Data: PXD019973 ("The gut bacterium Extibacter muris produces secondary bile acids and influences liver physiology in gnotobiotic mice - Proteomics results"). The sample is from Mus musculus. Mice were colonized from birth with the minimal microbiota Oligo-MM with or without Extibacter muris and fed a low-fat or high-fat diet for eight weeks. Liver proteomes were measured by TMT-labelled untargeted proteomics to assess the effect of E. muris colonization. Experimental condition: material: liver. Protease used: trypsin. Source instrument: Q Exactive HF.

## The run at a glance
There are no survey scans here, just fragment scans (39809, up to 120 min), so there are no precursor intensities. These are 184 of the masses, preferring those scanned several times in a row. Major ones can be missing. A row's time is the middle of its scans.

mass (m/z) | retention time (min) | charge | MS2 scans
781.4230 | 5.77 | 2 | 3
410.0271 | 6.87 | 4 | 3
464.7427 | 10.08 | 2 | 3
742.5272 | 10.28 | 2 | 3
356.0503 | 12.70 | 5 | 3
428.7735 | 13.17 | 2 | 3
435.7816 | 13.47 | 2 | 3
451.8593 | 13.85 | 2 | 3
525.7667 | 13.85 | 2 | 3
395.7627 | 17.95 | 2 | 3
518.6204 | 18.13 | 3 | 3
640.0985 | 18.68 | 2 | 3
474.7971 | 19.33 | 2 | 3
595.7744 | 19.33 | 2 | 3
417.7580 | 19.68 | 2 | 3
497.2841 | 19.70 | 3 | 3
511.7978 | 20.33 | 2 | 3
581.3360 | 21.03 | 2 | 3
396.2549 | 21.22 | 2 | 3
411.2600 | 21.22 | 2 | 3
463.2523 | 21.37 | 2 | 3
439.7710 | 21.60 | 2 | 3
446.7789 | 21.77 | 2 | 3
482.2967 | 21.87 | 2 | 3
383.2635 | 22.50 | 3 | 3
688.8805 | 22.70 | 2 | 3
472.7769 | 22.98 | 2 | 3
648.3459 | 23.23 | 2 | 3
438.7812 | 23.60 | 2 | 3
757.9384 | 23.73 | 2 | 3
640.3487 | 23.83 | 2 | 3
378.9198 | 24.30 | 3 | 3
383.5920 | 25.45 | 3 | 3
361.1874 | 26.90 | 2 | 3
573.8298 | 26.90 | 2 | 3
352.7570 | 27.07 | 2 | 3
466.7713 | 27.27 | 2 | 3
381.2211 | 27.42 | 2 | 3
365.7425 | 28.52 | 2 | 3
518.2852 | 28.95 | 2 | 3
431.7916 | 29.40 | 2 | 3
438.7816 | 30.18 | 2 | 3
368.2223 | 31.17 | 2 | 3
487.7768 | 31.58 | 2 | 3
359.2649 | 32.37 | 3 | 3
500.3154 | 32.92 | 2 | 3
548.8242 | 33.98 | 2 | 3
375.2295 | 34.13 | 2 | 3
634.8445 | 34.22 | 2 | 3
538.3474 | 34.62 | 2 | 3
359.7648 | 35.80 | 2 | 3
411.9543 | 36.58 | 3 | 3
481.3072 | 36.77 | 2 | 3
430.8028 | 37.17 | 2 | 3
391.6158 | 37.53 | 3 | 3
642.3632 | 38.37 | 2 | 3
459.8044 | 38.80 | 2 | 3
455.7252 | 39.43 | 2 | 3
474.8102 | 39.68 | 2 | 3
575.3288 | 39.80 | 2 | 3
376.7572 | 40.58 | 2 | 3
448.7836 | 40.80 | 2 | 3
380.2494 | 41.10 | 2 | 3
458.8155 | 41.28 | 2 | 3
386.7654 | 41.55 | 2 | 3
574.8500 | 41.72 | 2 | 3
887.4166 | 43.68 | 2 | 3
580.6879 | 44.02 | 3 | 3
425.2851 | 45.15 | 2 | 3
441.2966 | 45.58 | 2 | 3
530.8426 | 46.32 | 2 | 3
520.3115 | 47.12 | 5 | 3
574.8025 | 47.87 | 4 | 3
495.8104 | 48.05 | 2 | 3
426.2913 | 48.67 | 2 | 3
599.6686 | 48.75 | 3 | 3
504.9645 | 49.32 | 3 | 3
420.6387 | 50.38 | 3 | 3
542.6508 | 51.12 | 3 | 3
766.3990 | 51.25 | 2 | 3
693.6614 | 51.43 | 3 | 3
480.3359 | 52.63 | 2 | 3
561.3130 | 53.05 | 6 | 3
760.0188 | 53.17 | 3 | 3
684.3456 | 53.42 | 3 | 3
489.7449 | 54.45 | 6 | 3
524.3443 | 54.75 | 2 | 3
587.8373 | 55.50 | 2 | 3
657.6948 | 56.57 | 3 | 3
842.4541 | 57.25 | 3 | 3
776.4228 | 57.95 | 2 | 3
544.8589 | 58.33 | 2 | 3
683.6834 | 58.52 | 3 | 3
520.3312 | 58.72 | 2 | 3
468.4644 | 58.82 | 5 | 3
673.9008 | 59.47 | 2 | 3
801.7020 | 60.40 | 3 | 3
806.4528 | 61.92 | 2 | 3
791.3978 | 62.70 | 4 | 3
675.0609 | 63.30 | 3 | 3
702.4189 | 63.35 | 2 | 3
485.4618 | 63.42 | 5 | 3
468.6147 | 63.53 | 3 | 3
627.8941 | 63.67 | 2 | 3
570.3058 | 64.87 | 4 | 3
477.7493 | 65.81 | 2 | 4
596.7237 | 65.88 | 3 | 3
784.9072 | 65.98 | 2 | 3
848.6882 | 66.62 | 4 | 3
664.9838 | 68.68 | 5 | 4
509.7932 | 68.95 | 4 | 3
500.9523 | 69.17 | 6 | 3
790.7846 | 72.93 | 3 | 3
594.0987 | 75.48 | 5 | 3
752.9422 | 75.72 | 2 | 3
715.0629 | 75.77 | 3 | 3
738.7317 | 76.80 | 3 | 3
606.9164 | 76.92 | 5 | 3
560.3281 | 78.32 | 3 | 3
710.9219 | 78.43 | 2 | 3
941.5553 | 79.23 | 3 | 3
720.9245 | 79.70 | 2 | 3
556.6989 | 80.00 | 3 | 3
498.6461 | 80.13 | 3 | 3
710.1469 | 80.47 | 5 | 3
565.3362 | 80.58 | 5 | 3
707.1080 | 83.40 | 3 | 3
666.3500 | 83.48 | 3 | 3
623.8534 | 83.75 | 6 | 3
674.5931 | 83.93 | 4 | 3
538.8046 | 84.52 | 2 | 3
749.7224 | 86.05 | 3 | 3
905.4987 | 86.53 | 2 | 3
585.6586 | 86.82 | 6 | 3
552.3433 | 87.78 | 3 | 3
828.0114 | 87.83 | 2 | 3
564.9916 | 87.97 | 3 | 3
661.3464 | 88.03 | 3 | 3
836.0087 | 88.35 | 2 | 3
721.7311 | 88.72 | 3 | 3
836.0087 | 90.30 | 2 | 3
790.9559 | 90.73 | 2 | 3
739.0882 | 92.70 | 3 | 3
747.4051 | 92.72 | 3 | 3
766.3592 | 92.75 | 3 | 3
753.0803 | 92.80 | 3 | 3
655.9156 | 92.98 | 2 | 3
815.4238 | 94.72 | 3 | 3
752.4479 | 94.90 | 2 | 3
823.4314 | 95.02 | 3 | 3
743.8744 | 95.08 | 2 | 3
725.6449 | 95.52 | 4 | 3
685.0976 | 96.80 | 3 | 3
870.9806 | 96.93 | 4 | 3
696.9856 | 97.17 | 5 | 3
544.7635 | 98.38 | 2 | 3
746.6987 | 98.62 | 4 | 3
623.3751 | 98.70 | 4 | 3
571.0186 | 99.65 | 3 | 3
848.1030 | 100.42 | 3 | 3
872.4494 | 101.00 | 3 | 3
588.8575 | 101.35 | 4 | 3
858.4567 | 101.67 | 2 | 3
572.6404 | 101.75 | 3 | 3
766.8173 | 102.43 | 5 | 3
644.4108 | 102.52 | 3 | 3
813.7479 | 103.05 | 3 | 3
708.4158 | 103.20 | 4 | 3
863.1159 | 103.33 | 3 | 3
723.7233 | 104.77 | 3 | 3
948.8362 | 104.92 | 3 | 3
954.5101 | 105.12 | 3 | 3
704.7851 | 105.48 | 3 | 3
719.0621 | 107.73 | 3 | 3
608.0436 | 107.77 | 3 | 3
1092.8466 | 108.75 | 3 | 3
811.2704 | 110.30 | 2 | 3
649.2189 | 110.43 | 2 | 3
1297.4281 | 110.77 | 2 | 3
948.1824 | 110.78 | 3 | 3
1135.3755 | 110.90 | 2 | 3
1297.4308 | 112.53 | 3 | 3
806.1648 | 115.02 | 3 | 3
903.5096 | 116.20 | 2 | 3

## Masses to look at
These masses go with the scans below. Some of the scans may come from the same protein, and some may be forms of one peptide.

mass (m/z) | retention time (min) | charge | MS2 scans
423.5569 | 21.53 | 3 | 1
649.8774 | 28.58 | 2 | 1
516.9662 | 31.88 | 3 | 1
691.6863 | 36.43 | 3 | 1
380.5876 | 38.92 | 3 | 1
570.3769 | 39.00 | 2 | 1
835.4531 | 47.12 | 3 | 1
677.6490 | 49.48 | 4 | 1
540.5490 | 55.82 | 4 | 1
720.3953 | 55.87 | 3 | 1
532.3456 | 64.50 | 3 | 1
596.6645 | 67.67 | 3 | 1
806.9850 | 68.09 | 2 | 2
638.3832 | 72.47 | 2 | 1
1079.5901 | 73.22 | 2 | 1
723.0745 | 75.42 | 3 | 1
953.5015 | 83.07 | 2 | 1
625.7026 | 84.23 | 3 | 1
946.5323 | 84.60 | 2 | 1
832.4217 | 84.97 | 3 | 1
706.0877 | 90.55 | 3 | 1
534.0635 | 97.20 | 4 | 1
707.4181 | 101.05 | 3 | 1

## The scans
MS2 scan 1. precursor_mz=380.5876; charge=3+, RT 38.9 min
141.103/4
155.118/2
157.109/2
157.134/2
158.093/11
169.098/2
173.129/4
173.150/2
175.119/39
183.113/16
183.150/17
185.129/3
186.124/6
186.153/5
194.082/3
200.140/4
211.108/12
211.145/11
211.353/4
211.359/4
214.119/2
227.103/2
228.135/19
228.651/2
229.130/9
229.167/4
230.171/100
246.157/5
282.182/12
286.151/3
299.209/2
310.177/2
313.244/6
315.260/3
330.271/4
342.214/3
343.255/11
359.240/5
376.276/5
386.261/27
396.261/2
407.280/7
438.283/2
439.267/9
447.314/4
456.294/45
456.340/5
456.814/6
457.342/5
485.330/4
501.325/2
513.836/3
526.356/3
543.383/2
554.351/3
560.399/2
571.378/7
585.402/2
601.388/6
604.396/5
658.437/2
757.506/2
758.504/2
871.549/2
Fragment matches: 175.119 = y1 +R; 246.157 = y2 +A; 359.240 = y3 +L; 456.294 = y4 +P; 228.651 = y4++; 407.280 = y5++ +K[TMT6plex]; 456.814 = y6++ +V; 513.836 = y7++ +N; 228.135 = b2 +LN; 157.109 = y1-H2O; 158.093 = y1-NH3; 229.130 = y2-NH3; 342.214 = y3-NH3; 438.283 = y4-H2O; 439.267 = y4-NH3; 211.108 = b2-NH3; 310.177 = b3-NH3; 200.140 = a2; 299.209 = a3; 282.182 = int(PLA); 571.378 = int(NVK[TMT6plex]); 230.171 = cleaved tag
Top hit: LNVK[TMT6plex]PLAR - confident, 99%
Source protein: Acetyl-CoA acetyltransferase, mitochondrial (Acat1, Q8QZT1)

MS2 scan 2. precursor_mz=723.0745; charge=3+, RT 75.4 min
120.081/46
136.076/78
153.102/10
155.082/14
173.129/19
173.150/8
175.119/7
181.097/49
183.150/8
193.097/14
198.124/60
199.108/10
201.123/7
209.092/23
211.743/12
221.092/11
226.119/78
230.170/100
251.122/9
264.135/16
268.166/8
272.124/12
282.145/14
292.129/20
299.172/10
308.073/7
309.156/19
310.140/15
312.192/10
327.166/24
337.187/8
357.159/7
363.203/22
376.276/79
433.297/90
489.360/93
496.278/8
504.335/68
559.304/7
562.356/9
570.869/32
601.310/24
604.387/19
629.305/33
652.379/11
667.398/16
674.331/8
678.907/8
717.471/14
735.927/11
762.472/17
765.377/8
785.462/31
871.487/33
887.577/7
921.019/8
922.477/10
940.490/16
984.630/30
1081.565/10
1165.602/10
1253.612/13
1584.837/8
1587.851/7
Fragment matches: none made
Top hit: no confident match

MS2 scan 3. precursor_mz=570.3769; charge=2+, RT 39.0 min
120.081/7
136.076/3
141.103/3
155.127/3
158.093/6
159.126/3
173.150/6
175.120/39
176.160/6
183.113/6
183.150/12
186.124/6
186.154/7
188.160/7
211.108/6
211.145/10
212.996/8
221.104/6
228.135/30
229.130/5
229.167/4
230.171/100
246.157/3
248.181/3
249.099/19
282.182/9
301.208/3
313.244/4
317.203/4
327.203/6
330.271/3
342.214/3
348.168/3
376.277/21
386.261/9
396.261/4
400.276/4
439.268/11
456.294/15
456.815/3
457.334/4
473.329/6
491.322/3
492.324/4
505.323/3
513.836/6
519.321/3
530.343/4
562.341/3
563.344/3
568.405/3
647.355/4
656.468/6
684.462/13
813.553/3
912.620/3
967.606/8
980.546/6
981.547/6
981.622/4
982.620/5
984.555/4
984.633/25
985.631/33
Same neutral mass as scan 1, in a different charge state and at about the same time. Shared peaks include scan 1's b2, y1, y2, y4, y6++ and y7++.
Fragment matches: 175.120 = y1 +R; 246.157 = y2 +A; 456.294 = y4 +PL; 813.553 = y5 +K[TMT6plex]; 912.620 = y6 +V; 456.815 = y6++; 513.836 = y7++ +N; 228.135 = b2 +LN; 327.203 = b3 +V; 684.462 = b4 +K[TMT6plex]; 158.093 = y1-NH3; 229.130 = y2-NH3; 342.214 = y3-NH3; 439.268 = y4-NH3; 505.323 = y7-NH3++; 211.108 = b2-NH3; 656.468 = a4; 282.182 = int(PLA); 568.405 = int(K[TMT6plex]PL); 230.171 = cleaved tag
Top hit: LNVK[TMT6plex]PLAR - confident, 99%
Source protein: Acetyl-CoA acetyltransferase, mitochondrial (Acat1, Q8QZT1)

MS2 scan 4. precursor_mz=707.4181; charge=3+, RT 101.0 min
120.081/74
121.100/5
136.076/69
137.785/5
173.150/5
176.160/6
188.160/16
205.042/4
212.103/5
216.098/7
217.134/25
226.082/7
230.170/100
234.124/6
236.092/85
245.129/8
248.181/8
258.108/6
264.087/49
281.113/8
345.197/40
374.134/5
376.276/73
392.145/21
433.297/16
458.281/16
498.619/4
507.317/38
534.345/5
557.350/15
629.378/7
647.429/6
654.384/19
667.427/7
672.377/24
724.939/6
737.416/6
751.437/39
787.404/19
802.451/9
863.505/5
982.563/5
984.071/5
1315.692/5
Fragment matches: 376.276 = y1 +K[TMT6plex]; 433.297 = y2 +G; 534.345 = y3 +T; 647.429 = y4 +L; 863.505 = y6 +SE; 667.427 = y8++ +LK[TMT6plex]; 724.939 = y9++ +D; 345.197 = b1 +[TMT6plex]-D; 458.281 = b2 +L; 557.350 = b3 +V; 672.377 = b4 +D; 787.404 = b5 +D; 629.378 = b7++ +LK[TMT6plex]; 737.416 = b9++ +SE; 230.170 = cleaved tag
Top hit: [TMT6plex]-DLVDDLK[TMT6plex]SELTGK[TMT6plex] - confident, 99%
Source protein: Annexin A5 (Anxa5, P48036)

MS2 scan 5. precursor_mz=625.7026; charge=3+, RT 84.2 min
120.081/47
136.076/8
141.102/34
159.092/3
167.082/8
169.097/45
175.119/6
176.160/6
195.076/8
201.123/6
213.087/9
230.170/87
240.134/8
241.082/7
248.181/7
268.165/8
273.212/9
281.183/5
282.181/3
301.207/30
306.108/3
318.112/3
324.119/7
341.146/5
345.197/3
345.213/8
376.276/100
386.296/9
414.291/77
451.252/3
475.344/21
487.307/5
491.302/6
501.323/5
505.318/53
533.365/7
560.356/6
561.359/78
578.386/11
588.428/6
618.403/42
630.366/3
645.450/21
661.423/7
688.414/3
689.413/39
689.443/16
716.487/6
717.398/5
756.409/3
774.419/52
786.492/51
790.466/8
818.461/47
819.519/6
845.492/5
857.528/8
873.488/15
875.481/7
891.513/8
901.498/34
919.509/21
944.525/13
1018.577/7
Fragment matches: 376.276 = y1 +K[TMT6plex]; 505.318 = y2 +E; 618.403 = y3 +I; 689.443 = y4 +A; 786.492 = y5 +P; 857.528 = y6 +A; 301.207 = b1 +[TMT6plex]-A; 414.291 = b2 +L; 561.359 = b3 +F; 689.413 = b4 +Q; 818.461 = b5 +E; 919.509 = b6 +T; 1018.577 = b7 +V; 487.307 = y2-H2O; 901.498 = b6-H2O; 273.212 = a1; 386.296 = a2; 533.365 = a3; 661.423 = a4; 790.466 = a5; 891.513 = a6; 141.102 = int(AP-CO); 169.097 = int(AP); 201.123 = int(TV); 240.134 = int(APA); 268.165 = int(VAP); 282.181 = int(PAI); 120.081 = Imm-F; 230.170 = cleaved tag
Top hit: [TMT6plex]-ALFQETVAPAIEK[TMT6plex] - confident, 99%
Source protein: Large ribosomal subunit protein mL41 (Mrpl41, Q9CQN7)

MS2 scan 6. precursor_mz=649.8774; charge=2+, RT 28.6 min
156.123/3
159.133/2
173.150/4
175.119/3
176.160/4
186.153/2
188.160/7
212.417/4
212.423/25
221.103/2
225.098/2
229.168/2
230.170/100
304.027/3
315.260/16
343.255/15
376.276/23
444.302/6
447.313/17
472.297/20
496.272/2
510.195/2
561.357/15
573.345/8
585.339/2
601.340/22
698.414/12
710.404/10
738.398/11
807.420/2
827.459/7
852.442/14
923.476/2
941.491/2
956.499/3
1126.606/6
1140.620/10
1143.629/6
Fragment matches: 376.276 = y1 +K[TMT6plex]; 447.313 = y2 +A; 561.357 = y3 +N; 698.414 = y4 +H; 827.459 = y5 +E; 956.499 = y6 +E; 343.255 = b1 +[TMT6plex]-I; 472.297 = b2 +E; 601.340 = b3 +E; 738.398 = b4 +H; 852.442 = b5 +N; 923.476 = b6 +A; 315.260 = a1; 444.302 = a2; 573.345 = a3; 710.404 = a4; 510.195 = int(EEHN); 230.170 = cleaved tag
Top hit: [TMT6plex]-IEEHNAK[TMT6plex] - confident, 99%
Source protein: Ketohexokinase (Khk, P97328)

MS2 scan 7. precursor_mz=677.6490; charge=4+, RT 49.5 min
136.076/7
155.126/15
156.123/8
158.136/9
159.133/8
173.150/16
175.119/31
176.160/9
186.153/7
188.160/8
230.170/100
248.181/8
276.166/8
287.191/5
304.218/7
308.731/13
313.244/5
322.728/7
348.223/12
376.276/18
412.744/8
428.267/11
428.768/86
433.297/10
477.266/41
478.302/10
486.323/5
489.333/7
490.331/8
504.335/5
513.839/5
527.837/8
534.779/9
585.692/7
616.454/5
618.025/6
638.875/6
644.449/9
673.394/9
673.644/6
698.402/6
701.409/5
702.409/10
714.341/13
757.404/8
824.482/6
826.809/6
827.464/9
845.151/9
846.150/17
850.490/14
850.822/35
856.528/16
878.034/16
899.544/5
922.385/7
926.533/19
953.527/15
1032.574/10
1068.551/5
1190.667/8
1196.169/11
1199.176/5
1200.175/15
Fragment matches: 175.119 = y1 +R; 348.223 = y3++ +YK[TMT6plex]; 824.482 = y4 +E; 412.744 = y4++; 953.527 = y5 +E; 477.266 = y5++; 1068.551 = y6 +D; 534.779 = y6++; 827.464 = y9++ +VK[TMT6plex]E; 926.533 = y11++ +VV; 618.025 = y11+++; 1032.574 = y13++ +PD; 287.191 = b1 +[TMT6plex]-G; 644.449 = b2 +K[TMT6plex]; 322.728 = b2++; 856.528 = b4 +PD; 428.768 = b4++; 478.302 = b5++ +V; 527.837 = b6++ +V; 504.335 = b8+++ +VK[TMT6plex]; 878.034 = b10++ +ED; 585.692 = b10+++; 616.454 = a2; 673.394 = p-NH3++++; 136.076 = Imm-Y; 230.170 = cleaved tag; 673.644 = p-NH3++++ isotope
Top hit: [TMT6plex]-GK[TMT6plex]PDVVVK[TMT6plex]EDEEYK[TMT6plex]R - confident, 99%
Source protein: Acetyl-CoA acetyltransferase, mitochondrial (Acat1, Q8QZT1)

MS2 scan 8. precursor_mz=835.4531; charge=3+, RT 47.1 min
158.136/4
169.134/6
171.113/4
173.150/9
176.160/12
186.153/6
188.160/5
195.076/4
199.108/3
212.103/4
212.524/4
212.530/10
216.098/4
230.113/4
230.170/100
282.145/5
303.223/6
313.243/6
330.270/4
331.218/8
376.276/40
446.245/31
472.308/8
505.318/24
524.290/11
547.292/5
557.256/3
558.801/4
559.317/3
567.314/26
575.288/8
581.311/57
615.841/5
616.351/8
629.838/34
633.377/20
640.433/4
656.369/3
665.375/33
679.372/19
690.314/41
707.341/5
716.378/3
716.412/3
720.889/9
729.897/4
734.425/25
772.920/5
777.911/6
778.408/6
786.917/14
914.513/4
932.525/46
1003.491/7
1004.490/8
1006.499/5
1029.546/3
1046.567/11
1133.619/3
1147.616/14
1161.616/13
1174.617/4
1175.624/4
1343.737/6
Fragment matches: 376.276 = y1 +K[TMT6plex]; 505.318 = y2 +E; 633.377 = y3 +Q; 734.425 = y4 +T; 932.525 = y6 +PT; 1046.567 = y7 +N; 1147.616 = y8 +T; 1343.737 = y10 +PV; 331.218 = b1 +[TMT6plex]-T; 446.245 = b2 +D; 575.288 = b3 +E; 690.314 = b4 +D; 524.290 = b5++ +K[TMT6plex]; 1161.616 = b6 +N; 581.311 = b6++; 629.838 = b7++ +P; 679.372 = b8++ +V; 729.897 = b9++ +T; 786.917 = b10++ +N; 616.351 = y3-NH3; 716.412 = y4-H2O; 914.513 = y6-H2O; 720.889 = b9-H2O++; 777.911 = b10-H2O++; 778.408 = b10-NH3++; 303.223 = a1; 547.292 = a3; 1133.619 = a6; 171.113 = int(PT-CO); 199.108 = int(PT); 212.103 = int(NP); 216.098 = int(TN); 230.113 = int(TQ); 472.308 = int(K[TMT6plex]N); 557.256 = int(PTTQE); 716.378 = int(EDK[TMT6plex]N); 230.170 = cleaved tag
Top hit: [TMT6plex]-TDEDK[TMT6plex]NPVTNPTTQEK[TMT6plex] - confident, 99%
Source protein: Solute carrier organic anion transporter family member 1B2 (Slco1b2, Q9JJL3)

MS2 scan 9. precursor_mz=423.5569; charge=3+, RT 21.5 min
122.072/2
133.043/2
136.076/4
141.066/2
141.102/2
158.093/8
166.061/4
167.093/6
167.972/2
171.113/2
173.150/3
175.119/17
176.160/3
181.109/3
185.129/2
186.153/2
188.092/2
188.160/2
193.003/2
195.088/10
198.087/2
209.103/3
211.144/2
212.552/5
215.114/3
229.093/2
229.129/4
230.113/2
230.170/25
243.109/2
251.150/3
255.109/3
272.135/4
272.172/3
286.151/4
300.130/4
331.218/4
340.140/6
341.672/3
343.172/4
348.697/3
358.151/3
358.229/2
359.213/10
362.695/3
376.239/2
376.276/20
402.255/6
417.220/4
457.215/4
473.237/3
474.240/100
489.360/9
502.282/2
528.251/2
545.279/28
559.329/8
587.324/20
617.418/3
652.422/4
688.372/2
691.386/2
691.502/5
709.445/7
Fragment matches: 175.119 = y1 +R; 417.220 = y5; 545.279 = y7 +AG; 341.672 = y8++ +H; 359.213 = b1 +[TMT6plex]-E; 474.240 = b2 +D; 587.324 = b3 +I; 362.695 = b4++ +H; 158.093 = y1-NH3; 229.129 = y2-NH3; 286.151 = y3-NH3; 343.172 = y4-NH3; 457.215 = y6-NH3; 528.251 = y7-NH3; 331.218 = a1; 559.329 = a3; 181.109 = int(HA-CO); 209.103 = int(HA); 229.093 = int(GGGG); 243.109 = int(AGGG); 251.150 = int(IH); 230.170 = cleaved tag
Top hit: [TMT6plex]-EDIHAGGGGAR - confident, 99%
Source protein: Heterogeneous nuclear ribonucleoprotein A0 (Hnrnpa0, Q9CX86)

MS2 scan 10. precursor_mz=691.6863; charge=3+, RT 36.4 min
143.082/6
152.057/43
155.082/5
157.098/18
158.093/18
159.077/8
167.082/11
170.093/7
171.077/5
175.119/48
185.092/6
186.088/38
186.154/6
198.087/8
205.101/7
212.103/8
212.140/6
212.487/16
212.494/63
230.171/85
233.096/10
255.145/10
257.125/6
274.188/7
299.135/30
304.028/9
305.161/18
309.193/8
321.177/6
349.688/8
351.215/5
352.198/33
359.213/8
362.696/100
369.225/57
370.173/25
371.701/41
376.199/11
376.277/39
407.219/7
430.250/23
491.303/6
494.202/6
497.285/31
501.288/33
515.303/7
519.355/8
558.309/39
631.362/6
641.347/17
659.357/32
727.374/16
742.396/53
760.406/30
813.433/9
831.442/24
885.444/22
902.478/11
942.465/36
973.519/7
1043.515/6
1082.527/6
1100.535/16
Fragment matches: 175.119 = y1 +R; 369.225 = y3 +PP; 497.285 = y4 +Q; 727.374 = y6 +TE; 885.444 = y8 +GT; 942.465 = y9 +G; 1043.515 = y10 +T; 1100.535 = y11 +G; 359.213 = b1 +[TMT6plex]-E; 430.250 = b2 +A; 501.288 = b3 +A; 558.309 = b4 +G; 659.357 = b5 +T; 760.406 = b6 +T; 831.442 = b7 +A; 902.478 = b8 +A; 973.519 = b9 +A; 158.093 = y1-NH3; 255.145 = y2-NH3; 351.215 = y3-H2O; 352.198 = y3-NH3; 1082.527 = y11-H2O; 641.347 = b5-H2O; 742.396 = b6-H2O; 813.433 = b7-H2O; 631.362 = a5; 143.082 = int(AA); 159.077 = int(GT); 230.171 = cleaved tag
Top hit: [TMT6plex]-EAAGTTAAAGTGGTTEQPPR - confident, 99%
Source protein: U4/U6.U5 tri-snRNP-associated protein 1 (Sart1, Q9Z315)

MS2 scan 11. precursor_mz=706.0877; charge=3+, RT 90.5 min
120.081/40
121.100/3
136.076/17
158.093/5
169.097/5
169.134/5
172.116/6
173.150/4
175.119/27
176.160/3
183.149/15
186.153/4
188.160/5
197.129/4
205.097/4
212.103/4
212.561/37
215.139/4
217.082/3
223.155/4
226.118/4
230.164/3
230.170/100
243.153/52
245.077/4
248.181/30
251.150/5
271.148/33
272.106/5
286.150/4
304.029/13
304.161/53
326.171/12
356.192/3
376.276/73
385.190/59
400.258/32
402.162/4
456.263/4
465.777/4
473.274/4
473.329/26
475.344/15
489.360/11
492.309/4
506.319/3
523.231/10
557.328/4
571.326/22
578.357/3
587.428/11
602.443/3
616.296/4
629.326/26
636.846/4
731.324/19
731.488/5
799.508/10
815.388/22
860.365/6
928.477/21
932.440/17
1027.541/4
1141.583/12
Fragment matches: 376.276 = y1 +K[TMT6plex]; 489.360 = y2 +L; 602.443 = y3 +I; 731.488 = y4 +E; 587.428 = b1 +[TMT6plex]-K[TMT6plex]; 799.508 = b3 +PD; 400.258 = b3++; 465.777 = b4++ +M; 571.326 = b6++ +PN; 636.846 = b7++ +M; 230.170 = cleaved tag
Top hit: [TMT6plex]-K[TMT6plex]PDMPNMLEILK[TMT6plex] - confident, 99%
Source protein: Mitochondrial fission regulator 1 (Mtfr1, Q99MB2)

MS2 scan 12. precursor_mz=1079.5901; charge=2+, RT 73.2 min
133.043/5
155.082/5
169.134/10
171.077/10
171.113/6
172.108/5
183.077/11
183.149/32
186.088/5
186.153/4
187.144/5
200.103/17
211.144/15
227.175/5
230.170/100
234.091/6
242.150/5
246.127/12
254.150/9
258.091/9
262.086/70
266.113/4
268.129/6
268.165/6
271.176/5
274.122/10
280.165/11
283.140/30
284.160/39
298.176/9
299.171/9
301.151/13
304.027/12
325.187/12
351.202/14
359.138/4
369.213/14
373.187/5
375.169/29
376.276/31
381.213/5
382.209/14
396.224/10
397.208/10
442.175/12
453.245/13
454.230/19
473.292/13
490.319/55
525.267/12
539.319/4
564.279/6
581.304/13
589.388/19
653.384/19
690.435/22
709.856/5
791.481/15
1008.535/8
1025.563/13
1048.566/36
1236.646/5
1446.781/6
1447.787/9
Fragment matches: 376.276 = y1 +K[TMT6plex]; 490.319 = y2 +N; 589.388 = y3 +V; 690.435 = y4 +T; 791.481 = y5 +T; 1048.566 = y7 +PC[Carbamidomethyl]; 1236.646 = y9 +ST; 1446.781 = y11 +PI; 200.103 = b2 +QA; 301.151 = b3 +T; 473.292 = y2-NH3; 183.077 = b2-NH3; 283.140 = b3-H2O; 396.224 = b4-H2O; 397.208 = b4-NH3; 453.245 = b5-H2O; 454.230 = b5-NH3; 525.267 = b6-NH3; 581.304 = b7-H2O; 172.108 = a2; 186.088 = int(GAG); 242.150 = int(LGA); 268.165 = int(GLP); 280.165 = int(PIS-H2O); 298.176 = int(PIS); 299.171 = int(LGAG); 359.138 = int(TPC[Carbamidomethyl]); 133.043 = Imm-C(cam); 230.170 = cleaved tag; 1447.787 = y11 isotope
Top hit: QATLGAGLPISTPC[Carbamidomethyl]TTVNK[TMT6plex] - confident, 99%
Source protein: Acetyl-CoA acetyltransferase, mitochondrial (Acat1, Q8QZT1)

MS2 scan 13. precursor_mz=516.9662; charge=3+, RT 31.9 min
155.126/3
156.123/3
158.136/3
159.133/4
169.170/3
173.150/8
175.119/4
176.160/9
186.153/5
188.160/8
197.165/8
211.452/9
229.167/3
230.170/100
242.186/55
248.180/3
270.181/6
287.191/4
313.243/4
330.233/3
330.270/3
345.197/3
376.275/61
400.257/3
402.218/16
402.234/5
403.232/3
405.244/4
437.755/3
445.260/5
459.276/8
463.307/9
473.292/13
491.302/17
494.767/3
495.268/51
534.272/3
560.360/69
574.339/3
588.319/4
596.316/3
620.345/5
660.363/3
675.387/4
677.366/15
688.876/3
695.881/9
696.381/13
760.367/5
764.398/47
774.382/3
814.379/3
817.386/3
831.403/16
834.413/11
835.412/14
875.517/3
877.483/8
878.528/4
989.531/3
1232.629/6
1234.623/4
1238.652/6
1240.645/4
Fragment matches: 376.275 = y1 +K[TMT6plex]; 463.307 = y2 +S; 560.360 = y3 +P; 675.387 = y4 +D; 574.339 = y6++ +DK[TMT6plex]; 287.191 = b1 +[TMT6plex]-G; 402.218 = b2 +D; 437.755 = b4++ +DK[TMT6plex]; 989.531 = b5 +D; 495.268 = b5++; 588.319 = int(DDK[TMT6plex]); 230.170 = cleaved tag
Top hit: [TMT6plex]-GDDK[TMT6plex]DPSK[TMT6plex] - confident, 99%
Source protein: Cytochrome b5 type B (Cyb5b, Q9CQX2)

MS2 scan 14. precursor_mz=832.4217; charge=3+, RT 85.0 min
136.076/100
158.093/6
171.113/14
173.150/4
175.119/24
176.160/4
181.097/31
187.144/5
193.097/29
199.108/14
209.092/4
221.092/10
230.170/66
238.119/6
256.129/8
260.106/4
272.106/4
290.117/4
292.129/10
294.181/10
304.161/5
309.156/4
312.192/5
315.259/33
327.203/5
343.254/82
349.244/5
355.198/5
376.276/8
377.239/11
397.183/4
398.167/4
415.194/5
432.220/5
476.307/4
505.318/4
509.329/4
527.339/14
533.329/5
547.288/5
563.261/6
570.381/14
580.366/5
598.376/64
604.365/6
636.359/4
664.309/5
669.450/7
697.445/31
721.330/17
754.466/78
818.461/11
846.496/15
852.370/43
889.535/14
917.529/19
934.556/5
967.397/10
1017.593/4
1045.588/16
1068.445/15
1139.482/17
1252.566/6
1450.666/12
Fragment matches: 175.119 = y1 +R; 304.161 = y2 +E; 432.220 = y3 +Q; 563.261 = y4 +M; 664.309 = y5 +T; 721.330 = y6 +G; 852.370 = y7 +M; 967.397 = y8 +D; 1068.445 = y9 +T; 1139.482 = y10 +A; 1252.566 = y11 +L; 1450.666 = y13 +PT; 343.254 = b1 +[TMT6plex]-I; 527.339 = b3 +PS; 598.376 = b4 +A; 697.445 = b5 +V; 754.466 = b6 +G; 917.529 = b7 +Y; 1045.588 = b8 +Q; 158.093 = y1-NH3; 415.194 = y3-NH3; 509.329 = b3-H2O; 580.366 = b4-H2O; 315.259 = a1; 570.381 = a4; 669.450 = a5; 889.535 = a7; 1017.593 = a8; 171.113 = int(AV); 181.097 = int(PT-H2O); 193.097 = int(GY-CO); 199.108 = int(PT); 221.092 = int(GY); 238.119 = int(PSA-H2O); 256.129 = int(PSA); 260.106 = int(MQ); 272.106 = int(MGT-H2O); 290.117 = int(MGT); 292.129 = int(YQ); 294.181 = int(PTL-H2O); 312.192 = int(PTL); 355.198 = int(PSAV); 136.076 = Imm-Y; 230.170 = cleaved tag
Top hit: [TMT6plex]-IPSAVGYQPTLATDMGTMQER - confident, 99%
Source protein: ATP synthase F(1) complex catalytic subunit beta, mitochondrial (Atp5f1b, P56480)
Apparently also in the isolation window: [TMT6plex]-FVGAVDPIMEK[TMT6plex] (2+, m/z 832.48): 376.276 = y1; 476.307 = b2; 505.318 = y2; 533.329 = b3; 604.365 = b4; 636.359 = y3; 818.461 = b6; 846.496 = y5

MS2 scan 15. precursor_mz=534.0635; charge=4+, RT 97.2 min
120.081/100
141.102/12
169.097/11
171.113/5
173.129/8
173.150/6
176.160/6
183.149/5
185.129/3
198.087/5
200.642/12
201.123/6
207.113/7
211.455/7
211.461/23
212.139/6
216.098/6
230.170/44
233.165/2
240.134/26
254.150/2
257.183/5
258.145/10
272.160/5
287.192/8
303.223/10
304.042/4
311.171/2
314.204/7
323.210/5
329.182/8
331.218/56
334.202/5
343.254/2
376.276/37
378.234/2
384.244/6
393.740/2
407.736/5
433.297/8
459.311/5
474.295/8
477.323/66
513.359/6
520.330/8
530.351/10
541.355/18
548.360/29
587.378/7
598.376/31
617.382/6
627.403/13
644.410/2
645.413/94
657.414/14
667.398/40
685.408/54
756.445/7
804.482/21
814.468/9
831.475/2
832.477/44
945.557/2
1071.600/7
Fragment matches: 376.276 = y1 +K[TMT6plex]; 477.323 = y2 +T; 548.360 = y3 +A; 645.413 = y4 +P; 323.210 = y4++; 331.218 = b1 +[TMT6plex]-T; 541.355 = b3 +PI; 598.376 = b4 +G; 685.408 = b5 +S; 832.477 = b6 +F; 945.557 = b7 +L; 459.311 = y2-H2O; 530.351 = y3-H2O; 627.403 = y4-H2O; 314.204 = y4-H2O++; 756.445 = y5-NH3; 378.234 = y5-H2O++; 667.398 = b5-H2O; 814.468 = b6-H2O; 1071.600 = b9-H2O; 303.223 = a1; 513.359 = a3; 657.414 = a5; 804.482 = a6; 141.102 = int(PA-CO); 169.097 = int(PA); 171.113 = int(IG); 173.129 = int(SL-CO); 185.129 = int(LA); 198.087 = int(SQ-H2O); 201.123 = int(SL); 216.098 = int(SQ); 240.134 = int(IGS-H2O); 254.150 = int(SLA-H2O); 258.145 = int(IGS); 272.160 = int(SLA); 329.182 = int(GSLA); 120.081 = Imm-F; 230.170 = cleaved tag
Top hit: [TMT6plex]-TPIGSFLGSLASQPATK[TMT6plex] - confident, 99%
Source protein: Acetyl-CoA acetyltransferase, mitochondrial (Acat1, Q8QZT1)

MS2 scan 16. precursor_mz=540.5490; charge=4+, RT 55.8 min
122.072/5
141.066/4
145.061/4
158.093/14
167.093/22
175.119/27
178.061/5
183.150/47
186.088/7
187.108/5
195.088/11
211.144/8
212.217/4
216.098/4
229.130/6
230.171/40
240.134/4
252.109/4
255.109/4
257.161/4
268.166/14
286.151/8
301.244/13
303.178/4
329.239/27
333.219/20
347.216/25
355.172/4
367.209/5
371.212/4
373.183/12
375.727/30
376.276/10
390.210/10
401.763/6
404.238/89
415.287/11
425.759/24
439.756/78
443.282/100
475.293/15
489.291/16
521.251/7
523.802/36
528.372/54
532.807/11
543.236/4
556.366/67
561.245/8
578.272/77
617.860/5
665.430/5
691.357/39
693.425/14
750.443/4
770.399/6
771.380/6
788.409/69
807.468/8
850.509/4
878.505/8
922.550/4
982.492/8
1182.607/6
Fragment matches: 175.119 = y1 +R; 303.178 = y3 +GA; 390.210 = y4 +S; 521.251 = y5 +M; 578.272 = y6 +G; 691.357 = y7 +I; 788.409 = y8 +P; 982.492 = y10 +GH; 1182.607 = y12 +SL; 329.239 = b1 +[TMT6plex]-V; 443.282 = b2 +N; 556.366 = b3 +I; 693.425 = b4 +H; 347.216 = b4++; 750.443 = b5 +G; 375.727 = b5++; 807.468 = b6 +G; 404.238 = b6++; 878.505 = b7 +A; 439.756 = b7++; 489.291 = b8++ +V; 532.807 = b9++ +S; 617.860 = b11++ +LG; 158.093 = y1-NH3; 229.130 = y2-NH3; 286.151 = y3-NH3; 373.183 = y4-NH3; 561.245 = y6-NH3; 770.399 = y8-H2O; 771.380 = y8-NH3; 523.802 = b9-H2O++; 301.244 = a1; 415.287 = a2; 528.372 = a3; 665.430 = a4; 850.509 = a7; 145.061 = int(SG); 167.093 = int(HG-CO); 183.150 = int(PI-CO); 186.088 = int(GGA); 187.108 = int(VS); 195.088 = int(HG); 211.144 = int(PI); 216.098 = int(SGA); 252.109 = int(HGG); 268.166 = int(PIG); 230.171 = cleaved tag
Top hit: [TMT6plex]-VNIHGGAVSLGHPIGMSGAR - confident, 99%
Source protein: Acetyl-CoA acetyltransferase, mitochondrial (Acat1, Q8QZT1)

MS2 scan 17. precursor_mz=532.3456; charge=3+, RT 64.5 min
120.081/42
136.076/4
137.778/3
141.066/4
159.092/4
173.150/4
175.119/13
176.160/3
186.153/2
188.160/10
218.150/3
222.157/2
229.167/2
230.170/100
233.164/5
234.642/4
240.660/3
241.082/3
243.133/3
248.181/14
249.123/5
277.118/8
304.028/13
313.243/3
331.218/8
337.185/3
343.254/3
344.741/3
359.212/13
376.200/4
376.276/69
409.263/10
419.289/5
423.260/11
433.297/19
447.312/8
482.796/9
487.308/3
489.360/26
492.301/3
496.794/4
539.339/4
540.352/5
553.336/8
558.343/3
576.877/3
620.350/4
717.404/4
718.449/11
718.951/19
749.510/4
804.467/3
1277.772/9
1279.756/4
Fragment matches: none made
Top hit: no reliable match

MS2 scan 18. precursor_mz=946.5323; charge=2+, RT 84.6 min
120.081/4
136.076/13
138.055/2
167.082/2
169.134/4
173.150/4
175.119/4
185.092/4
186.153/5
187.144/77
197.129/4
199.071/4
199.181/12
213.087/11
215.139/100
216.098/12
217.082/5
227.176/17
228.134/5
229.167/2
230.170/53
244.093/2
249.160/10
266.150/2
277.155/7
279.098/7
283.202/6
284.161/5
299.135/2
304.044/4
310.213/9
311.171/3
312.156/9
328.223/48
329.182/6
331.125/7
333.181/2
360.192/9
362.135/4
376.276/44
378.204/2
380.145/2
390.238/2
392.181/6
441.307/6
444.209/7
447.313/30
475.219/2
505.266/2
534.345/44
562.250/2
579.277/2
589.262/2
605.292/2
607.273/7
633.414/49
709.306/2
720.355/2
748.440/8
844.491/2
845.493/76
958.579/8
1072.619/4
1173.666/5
Fragment matches: 376.276 = y1 +K[TMT6plex]; 447.313 = y2 +A; 534.345 = y3 +S; 633.414 = y4 +V; 748.440 = y5 +D; 845.493 = y6 +P; 958.579 = y7 +L; 1072.619 = y8 +N; 1173.666 = y9 +T; 215.139 = b2 +TI; 328.223 = b3 +I; 441.307 = b4 +L; 197.129 = b2-H2O; 310.213 = b3-H2O; 187.144 = a2; 185.092 = int(PD-CO); 199.071 = int(DT-H2O); 199.181 = int(II-CO); 213.087 = int(PD); 216.098 = int(TN); 217.082 = int(DT); 227.176 = int(II); 228.134 = int(NL); 249.160 = int(LY-CO); 277.155 = int(LY); 279.098 = int(YD); 311.171 = int(TNL-H2O); 312.156 = int(PDV); 329.182 = int(TNL); 331.125 = int(DTN); 362.135 = int(YDT-H2O); 380.145 = int(YDT); 390.238 = int(ILY); 392.181 = int(LYD); 444.209 = int(DTNL); 505.266 = int(ILYD); 136.076 = Imm-Y; 230.170 = cleaved tag
Top hit: TIILYDTNLPDVSAK[TMT6plex] - confident, 99%
Source protein: Ketohexokinase (Khk, P97328)

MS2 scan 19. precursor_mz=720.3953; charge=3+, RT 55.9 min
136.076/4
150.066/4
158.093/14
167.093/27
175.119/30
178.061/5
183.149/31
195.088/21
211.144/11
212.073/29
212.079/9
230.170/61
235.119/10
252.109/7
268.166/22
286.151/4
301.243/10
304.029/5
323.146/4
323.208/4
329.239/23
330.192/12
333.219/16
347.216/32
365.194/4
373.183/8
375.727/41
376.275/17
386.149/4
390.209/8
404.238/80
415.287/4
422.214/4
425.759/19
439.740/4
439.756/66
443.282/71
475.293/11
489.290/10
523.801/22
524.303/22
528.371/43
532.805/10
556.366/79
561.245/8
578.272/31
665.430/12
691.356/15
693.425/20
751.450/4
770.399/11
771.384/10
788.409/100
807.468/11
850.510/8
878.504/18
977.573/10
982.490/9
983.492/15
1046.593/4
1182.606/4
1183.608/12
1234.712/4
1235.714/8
The same neutral mass as scan 16, at another charge and at about the same time. The peaks in common include that scan's b9++, y1, y4, y6, y7, y8, y10 and y12.
Fragment matches: 175.119 = y1 +R; 390.209 = y4 +SGA; 578.272 = y6 +GM; 691.356 = y7 +I; 788.409 = y8 +P; 982.490 = y10 +GH; 1182.606 = y12 +SL; 329.239 = b1 +[TMT6plex]-V; 443.282 = b2 +N; 556.366 = b3 +I; 693.425 = b4 +H; 347.216 = b4++; 375.727 = b5++ +G; 807.468 = b6 +G; 404.238 = b6++; 878.504 = b7 +A; 439.756 = b7++; 977.573 = b8 +V; 489.290 = b8++; 532.805 = b9++ +S; 1234.712 = b11 +LG; 158.093 = y1-NH3; 286.151 = y3-NH3; 373.183 = y4-NH3; 561.245 = y6-NH3; 770.399 = y8-H2O; 771.384 = y8-NH3; 1046.593 = b9-H2O; 523.801 = b9-H2O++; 301.243 = a1; 415.287 = a2; 528.371 = a3; 665.430 = a4; 850.510 = a7; 167.093 = int(HG-CO); 183.149 = int(PI-CO); 195.088 = int(HG); 211.144 = int(PI); 235.119 = int(HP); 252.109 = int(HGG); 268.166 = int(PIG); 323.146 = int(HGGA); 365.194 = int(NIH); 422.214 = int(NIHG); 230.170 = cleaved tag; 524.303 = b9-H2O++ isotope
Top hit: [TMT6plex]-VNIHGGAVSLGHPIGMSGAR - confident, 99%
Source protein: Acetyl-CoA acetyltransferase, mitochondrial (Acat1, Q8QZT1)

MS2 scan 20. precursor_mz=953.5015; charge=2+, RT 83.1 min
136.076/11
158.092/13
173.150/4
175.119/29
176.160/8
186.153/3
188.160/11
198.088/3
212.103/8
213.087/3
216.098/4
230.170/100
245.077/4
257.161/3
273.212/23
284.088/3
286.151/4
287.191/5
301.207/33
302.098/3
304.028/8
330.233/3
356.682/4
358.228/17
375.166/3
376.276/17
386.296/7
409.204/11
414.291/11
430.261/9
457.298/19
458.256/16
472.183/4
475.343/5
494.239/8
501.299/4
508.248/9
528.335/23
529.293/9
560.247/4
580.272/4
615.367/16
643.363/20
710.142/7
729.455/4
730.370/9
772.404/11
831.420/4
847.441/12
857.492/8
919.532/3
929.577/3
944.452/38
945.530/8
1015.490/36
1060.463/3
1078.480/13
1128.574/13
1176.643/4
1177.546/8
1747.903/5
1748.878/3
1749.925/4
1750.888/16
Fragment matches: 175.119 = y1 +R; 729.455 = y7; 929.577 = y9 +TV; 1176.643 = y11 +SC[Carbamidomethyl]; 287.191 = b1 +[TMT6plex]-G; 458.256 = b3 +GN; 529.293 = b4 +A; 730.370 = b6 +SN; 1078.480 = b9 +SC[Carbamidomethyl]T; 1177.546 = b10 +V; 158.092 = y1-NH3; 286.151 = y3-NH3; 1060.463 = b9-H2O; 430.261 = a3; 501.299 = a4; 230.170 = cleaved tag
Top hit: [TMT6plex]-GGNASNSC[Carbamidomethyl]TVLSLLGAR - confident, 99%
Source protein: Ketohexokinase (Khk, P97328)

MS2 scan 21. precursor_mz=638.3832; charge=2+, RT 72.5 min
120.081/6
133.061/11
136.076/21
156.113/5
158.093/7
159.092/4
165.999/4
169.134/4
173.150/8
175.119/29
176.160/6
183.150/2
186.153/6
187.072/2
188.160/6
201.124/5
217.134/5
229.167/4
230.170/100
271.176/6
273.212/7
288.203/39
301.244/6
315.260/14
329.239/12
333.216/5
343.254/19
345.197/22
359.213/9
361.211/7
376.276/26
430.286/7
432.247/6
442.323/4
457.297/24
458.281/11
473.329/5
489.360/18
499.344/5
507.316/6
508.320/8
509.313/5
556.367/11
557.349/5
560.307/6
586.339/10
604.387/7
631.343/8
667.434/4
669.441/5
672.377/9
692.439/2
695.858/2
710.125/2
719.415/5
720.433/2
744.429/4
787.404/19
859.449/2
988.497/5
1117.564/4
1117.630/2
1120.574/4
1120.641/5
Relative to scan 4, the neutral mass is about 844.48 Da lighter. Recurring here: that scan's b1, b2, b3, b4, b5 and y1.
Fragment matches: 376.276 = y1 +K[TMT6plex]; 489.360 = y2 +L; 604.387 = y3 +D; 719.415 = y4 +D; 345.197 = b1 +[TMT6plex]-D; 458.281 = b2 +L; 557.349 = b3 +V; 672.377 = b4 +D; 787.404 = b5 +D; 430.286 = a2; 230.170 = cleaved tag
Top hit: [TMT6plex]-DLVDDLK[TMT6plex] - confident, 99%
Source protein: Annexin A5 (Anxa5, P48036)

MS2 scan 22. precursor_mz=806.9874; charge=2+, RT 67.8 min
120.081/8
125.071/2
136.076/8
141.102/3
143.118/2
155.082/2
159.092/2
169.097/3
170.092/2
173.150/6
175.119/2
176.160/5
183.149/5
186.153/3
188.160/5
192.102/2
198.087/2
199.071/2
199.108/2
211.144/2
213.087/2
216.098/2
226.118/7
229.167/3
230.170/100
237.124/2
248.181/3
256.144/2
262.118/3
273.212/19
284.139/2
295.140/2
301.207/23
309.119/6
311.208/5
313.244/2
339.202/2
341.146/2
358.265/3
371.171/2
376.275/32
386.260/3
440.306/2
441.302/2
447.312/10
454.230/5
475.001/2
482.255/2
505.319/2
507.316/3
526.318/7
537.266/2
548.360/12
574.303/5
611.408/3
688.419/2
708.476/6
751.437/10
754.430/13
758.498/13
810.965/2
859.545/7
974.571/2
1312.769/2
Fragment matches: 376.275 = y1 +K[TMT6plex]; 447.312 = y2 +A; 548.360 = y3 +T; 758.498 = y5 +PL; 859.545 = y6 +T; 974.571 = y7 +D; 1312.769 = y11; 301.207 = b1 +[TMT6plex]-A; 526.318 = b4 +PAG; 754.430 = b6 +ID; 358.265 = y1-H2O; 273.212 = a1; 441.302 = a3; 226.118 = int(PAG); 339.202 = int(PAGI); 454.230 = int(PAGID); 230.170 = cleaved tag
Top hit: [TMT6plex]-APAGIDTPLTAK[TMT6plex] - confident, 99%
Source protein: Large ribosomal subunit protein mL41 (Mrpl41, Q9CQN7)

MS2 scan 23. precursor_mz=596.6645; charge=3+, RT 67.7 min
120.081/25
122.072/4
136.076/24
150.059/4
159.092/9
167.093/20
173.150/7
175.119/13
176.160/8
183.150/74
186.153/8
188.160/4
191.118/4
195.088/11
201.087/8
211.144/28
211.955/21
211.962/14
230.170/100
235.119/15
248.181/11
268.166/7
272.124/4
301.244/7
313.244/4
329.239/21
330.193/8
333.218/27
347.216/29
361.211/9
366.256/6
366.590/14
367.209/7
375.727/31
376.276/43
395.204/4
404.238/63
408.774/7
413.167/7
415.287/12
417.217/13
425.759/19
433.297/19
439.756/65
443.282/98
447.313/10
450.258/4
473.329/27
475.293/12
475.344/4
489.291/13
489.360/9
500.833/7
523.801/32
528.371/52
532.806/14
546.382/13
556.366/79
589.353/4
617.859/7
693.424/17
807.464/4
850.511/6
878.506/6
Compared with scan 19, this peptide measures about 371.19 Da lighter. Recurring here: scan 19's b4++, b5++, b6, b6++, b7, b7++, b8++ and b9++. Moved by the same mass: scan 19's y8 to 417.217 (y4 here).
Fragment matches: 150.059 = y1 +M; 417.217 = y4 +PIG; 329.239 = b1 +[TMT6plex]-V; 443.282 = b2 +N; 556.366 = b3 +I; 693.424 = b4 +H; 347.216 = b4++; 375.727 = b5++ +G; 807.464 = b6 +G; 404.238 = b6++; 878.506 = b7 +A; 439.756 = b7++; 489.291 = b8++ +V; 532.806 = b9++ +S; 589.353 = b10++ +L; 617.859 = b11++ +G; 523.801 = b9-H2O++; 301.244 = a1; 415.287 = a2; 528.371 = a3; 850.511 = a7; 167.093 = int(HG-CO); 183.150 = int(PI-CO); 195.088 = int(HG); 211.144 = int(PI); 235.119 = int(HP); 268.166 = int(PIG); 395.204 = int(SLGH); 230.170 = cleaved tag
Top hit: [TMT6plex]-VNIHGGAVSLGHPIGM - confident, 99%
Source protein: Acetyl-CoA acetyltransferase, mitochondrial (Acat1, Q8QZT1)

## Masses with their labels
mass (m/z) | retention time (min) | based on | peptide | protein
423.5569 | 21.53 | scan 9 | [TMT6plex]-EDIHAGGGGAR | Hnrnpa0
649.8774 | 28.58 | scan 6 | [TMT6plex]-IEEHNAK[TMT6plex] | Khk
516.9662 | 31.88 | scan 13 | [TMT6plex]-GDDK[TMT6plex]DPSK[TMT6plex] | Cyb5b
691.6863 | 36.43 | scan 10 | [TMT6plex]-EAAGTTAAAGTGGTTEQPPR | Sart1
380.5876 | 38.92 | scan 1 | LNVK[TMT6plex]PLAR | Acat1
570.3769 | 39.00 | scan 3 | LNVK[TMT6plex]PLAR | Acat1
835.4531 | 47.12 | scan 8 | [TMT6plex]-TDEDK[TMT6plex]NPVTNPTTQEK[TMT6plex] | Slco1b2
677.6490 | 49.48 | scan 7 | [TMT6plex]-GK[TMT6plex]PDVVVK[TMT6plex]EDEEYK[TMT6plex]R | Acat1
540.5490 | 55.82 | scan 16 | [TMT6plex]-VNIHGGAVSLGHPIGMSGAR | Acat1
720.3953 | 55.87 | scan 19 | [TMT6plex]-VNIHGGAVSLGHPIGMSGAR | Acat1
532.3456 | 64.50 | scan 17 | unknown | -
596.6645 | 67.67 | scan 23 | [TMT6plex]-VNIHGGAVSLGHPIGM | Acat1
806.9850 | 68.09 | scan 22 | [TMT6plex]-APAGIDTPLTAK[TMT6plex] | Mrpl41
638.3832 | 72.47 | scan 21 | [TMT6plex]-DLVDDLK[TMT6plex] | Anxa5
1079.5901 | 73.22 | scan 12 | QATLGAGLPISTPC[Carbamidomethyl]TTVNK[TMT6plex] | Acat1
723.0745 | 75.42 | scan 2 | unknown | -
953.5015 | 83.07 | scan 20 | [TMT6plex]-GGNASNSC[Carbamidomethyl]TVLSLLGAR | Khk
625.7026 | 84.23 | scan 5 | [TMT6plex]-ALFQETVAPAIEK[TMT6plex] | Mrpl41
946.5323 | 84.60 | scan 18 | TIILYDTNLPDVSAK[TMT6plex] | Khk
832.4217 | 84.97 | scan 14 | [TMT6plex]-IPSAVGYQPTLATDMGTMQER | Atp5f1b
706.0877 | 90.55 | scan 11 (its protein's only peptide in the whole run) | [TMT6plex]-K[TMT6plex]PDMPNMLEILK[TMT6plex] | Mtfr1 (rests on one peptide)
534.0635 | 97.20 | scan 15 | [TMT6plex]-TPIGSFLGSLASQPATK[TMT6plex] | Acat1
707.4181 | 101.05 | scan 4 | [TMT6plex]-DLVDDLK[TMT6plex]SELTGK[TMT6plex] | Anxa5

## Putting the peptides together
- Scans 1, 3, 7, 12, 15, 16, 19 and 23: 6 peptides of Acetyl-CoA acetyltransferase, mitochondrial (Acat1, Q8QZT1). These scans cover residues 47-63, 103-121, 241-255, 301-308 and 371-390 of its 424 residues.
- Scans 4 and 21: 2 peptides of Annexin A5 (Anxa5, P48036). These scans cover residues 62-74 of its 319 residues.
- Scans 5 and 22: 2 peptides of Large ribosomal subunit protein mL41 (Mrpl41, Q9CQN7). These scans cover residues 76-100 of its 135 residues.
- Scans 6, 18 and 20: 3 peptides of Ketohexokinase (Khk, P97328). These scans cover residues 40-56, 109-123 and 153-159 of its 298 residues.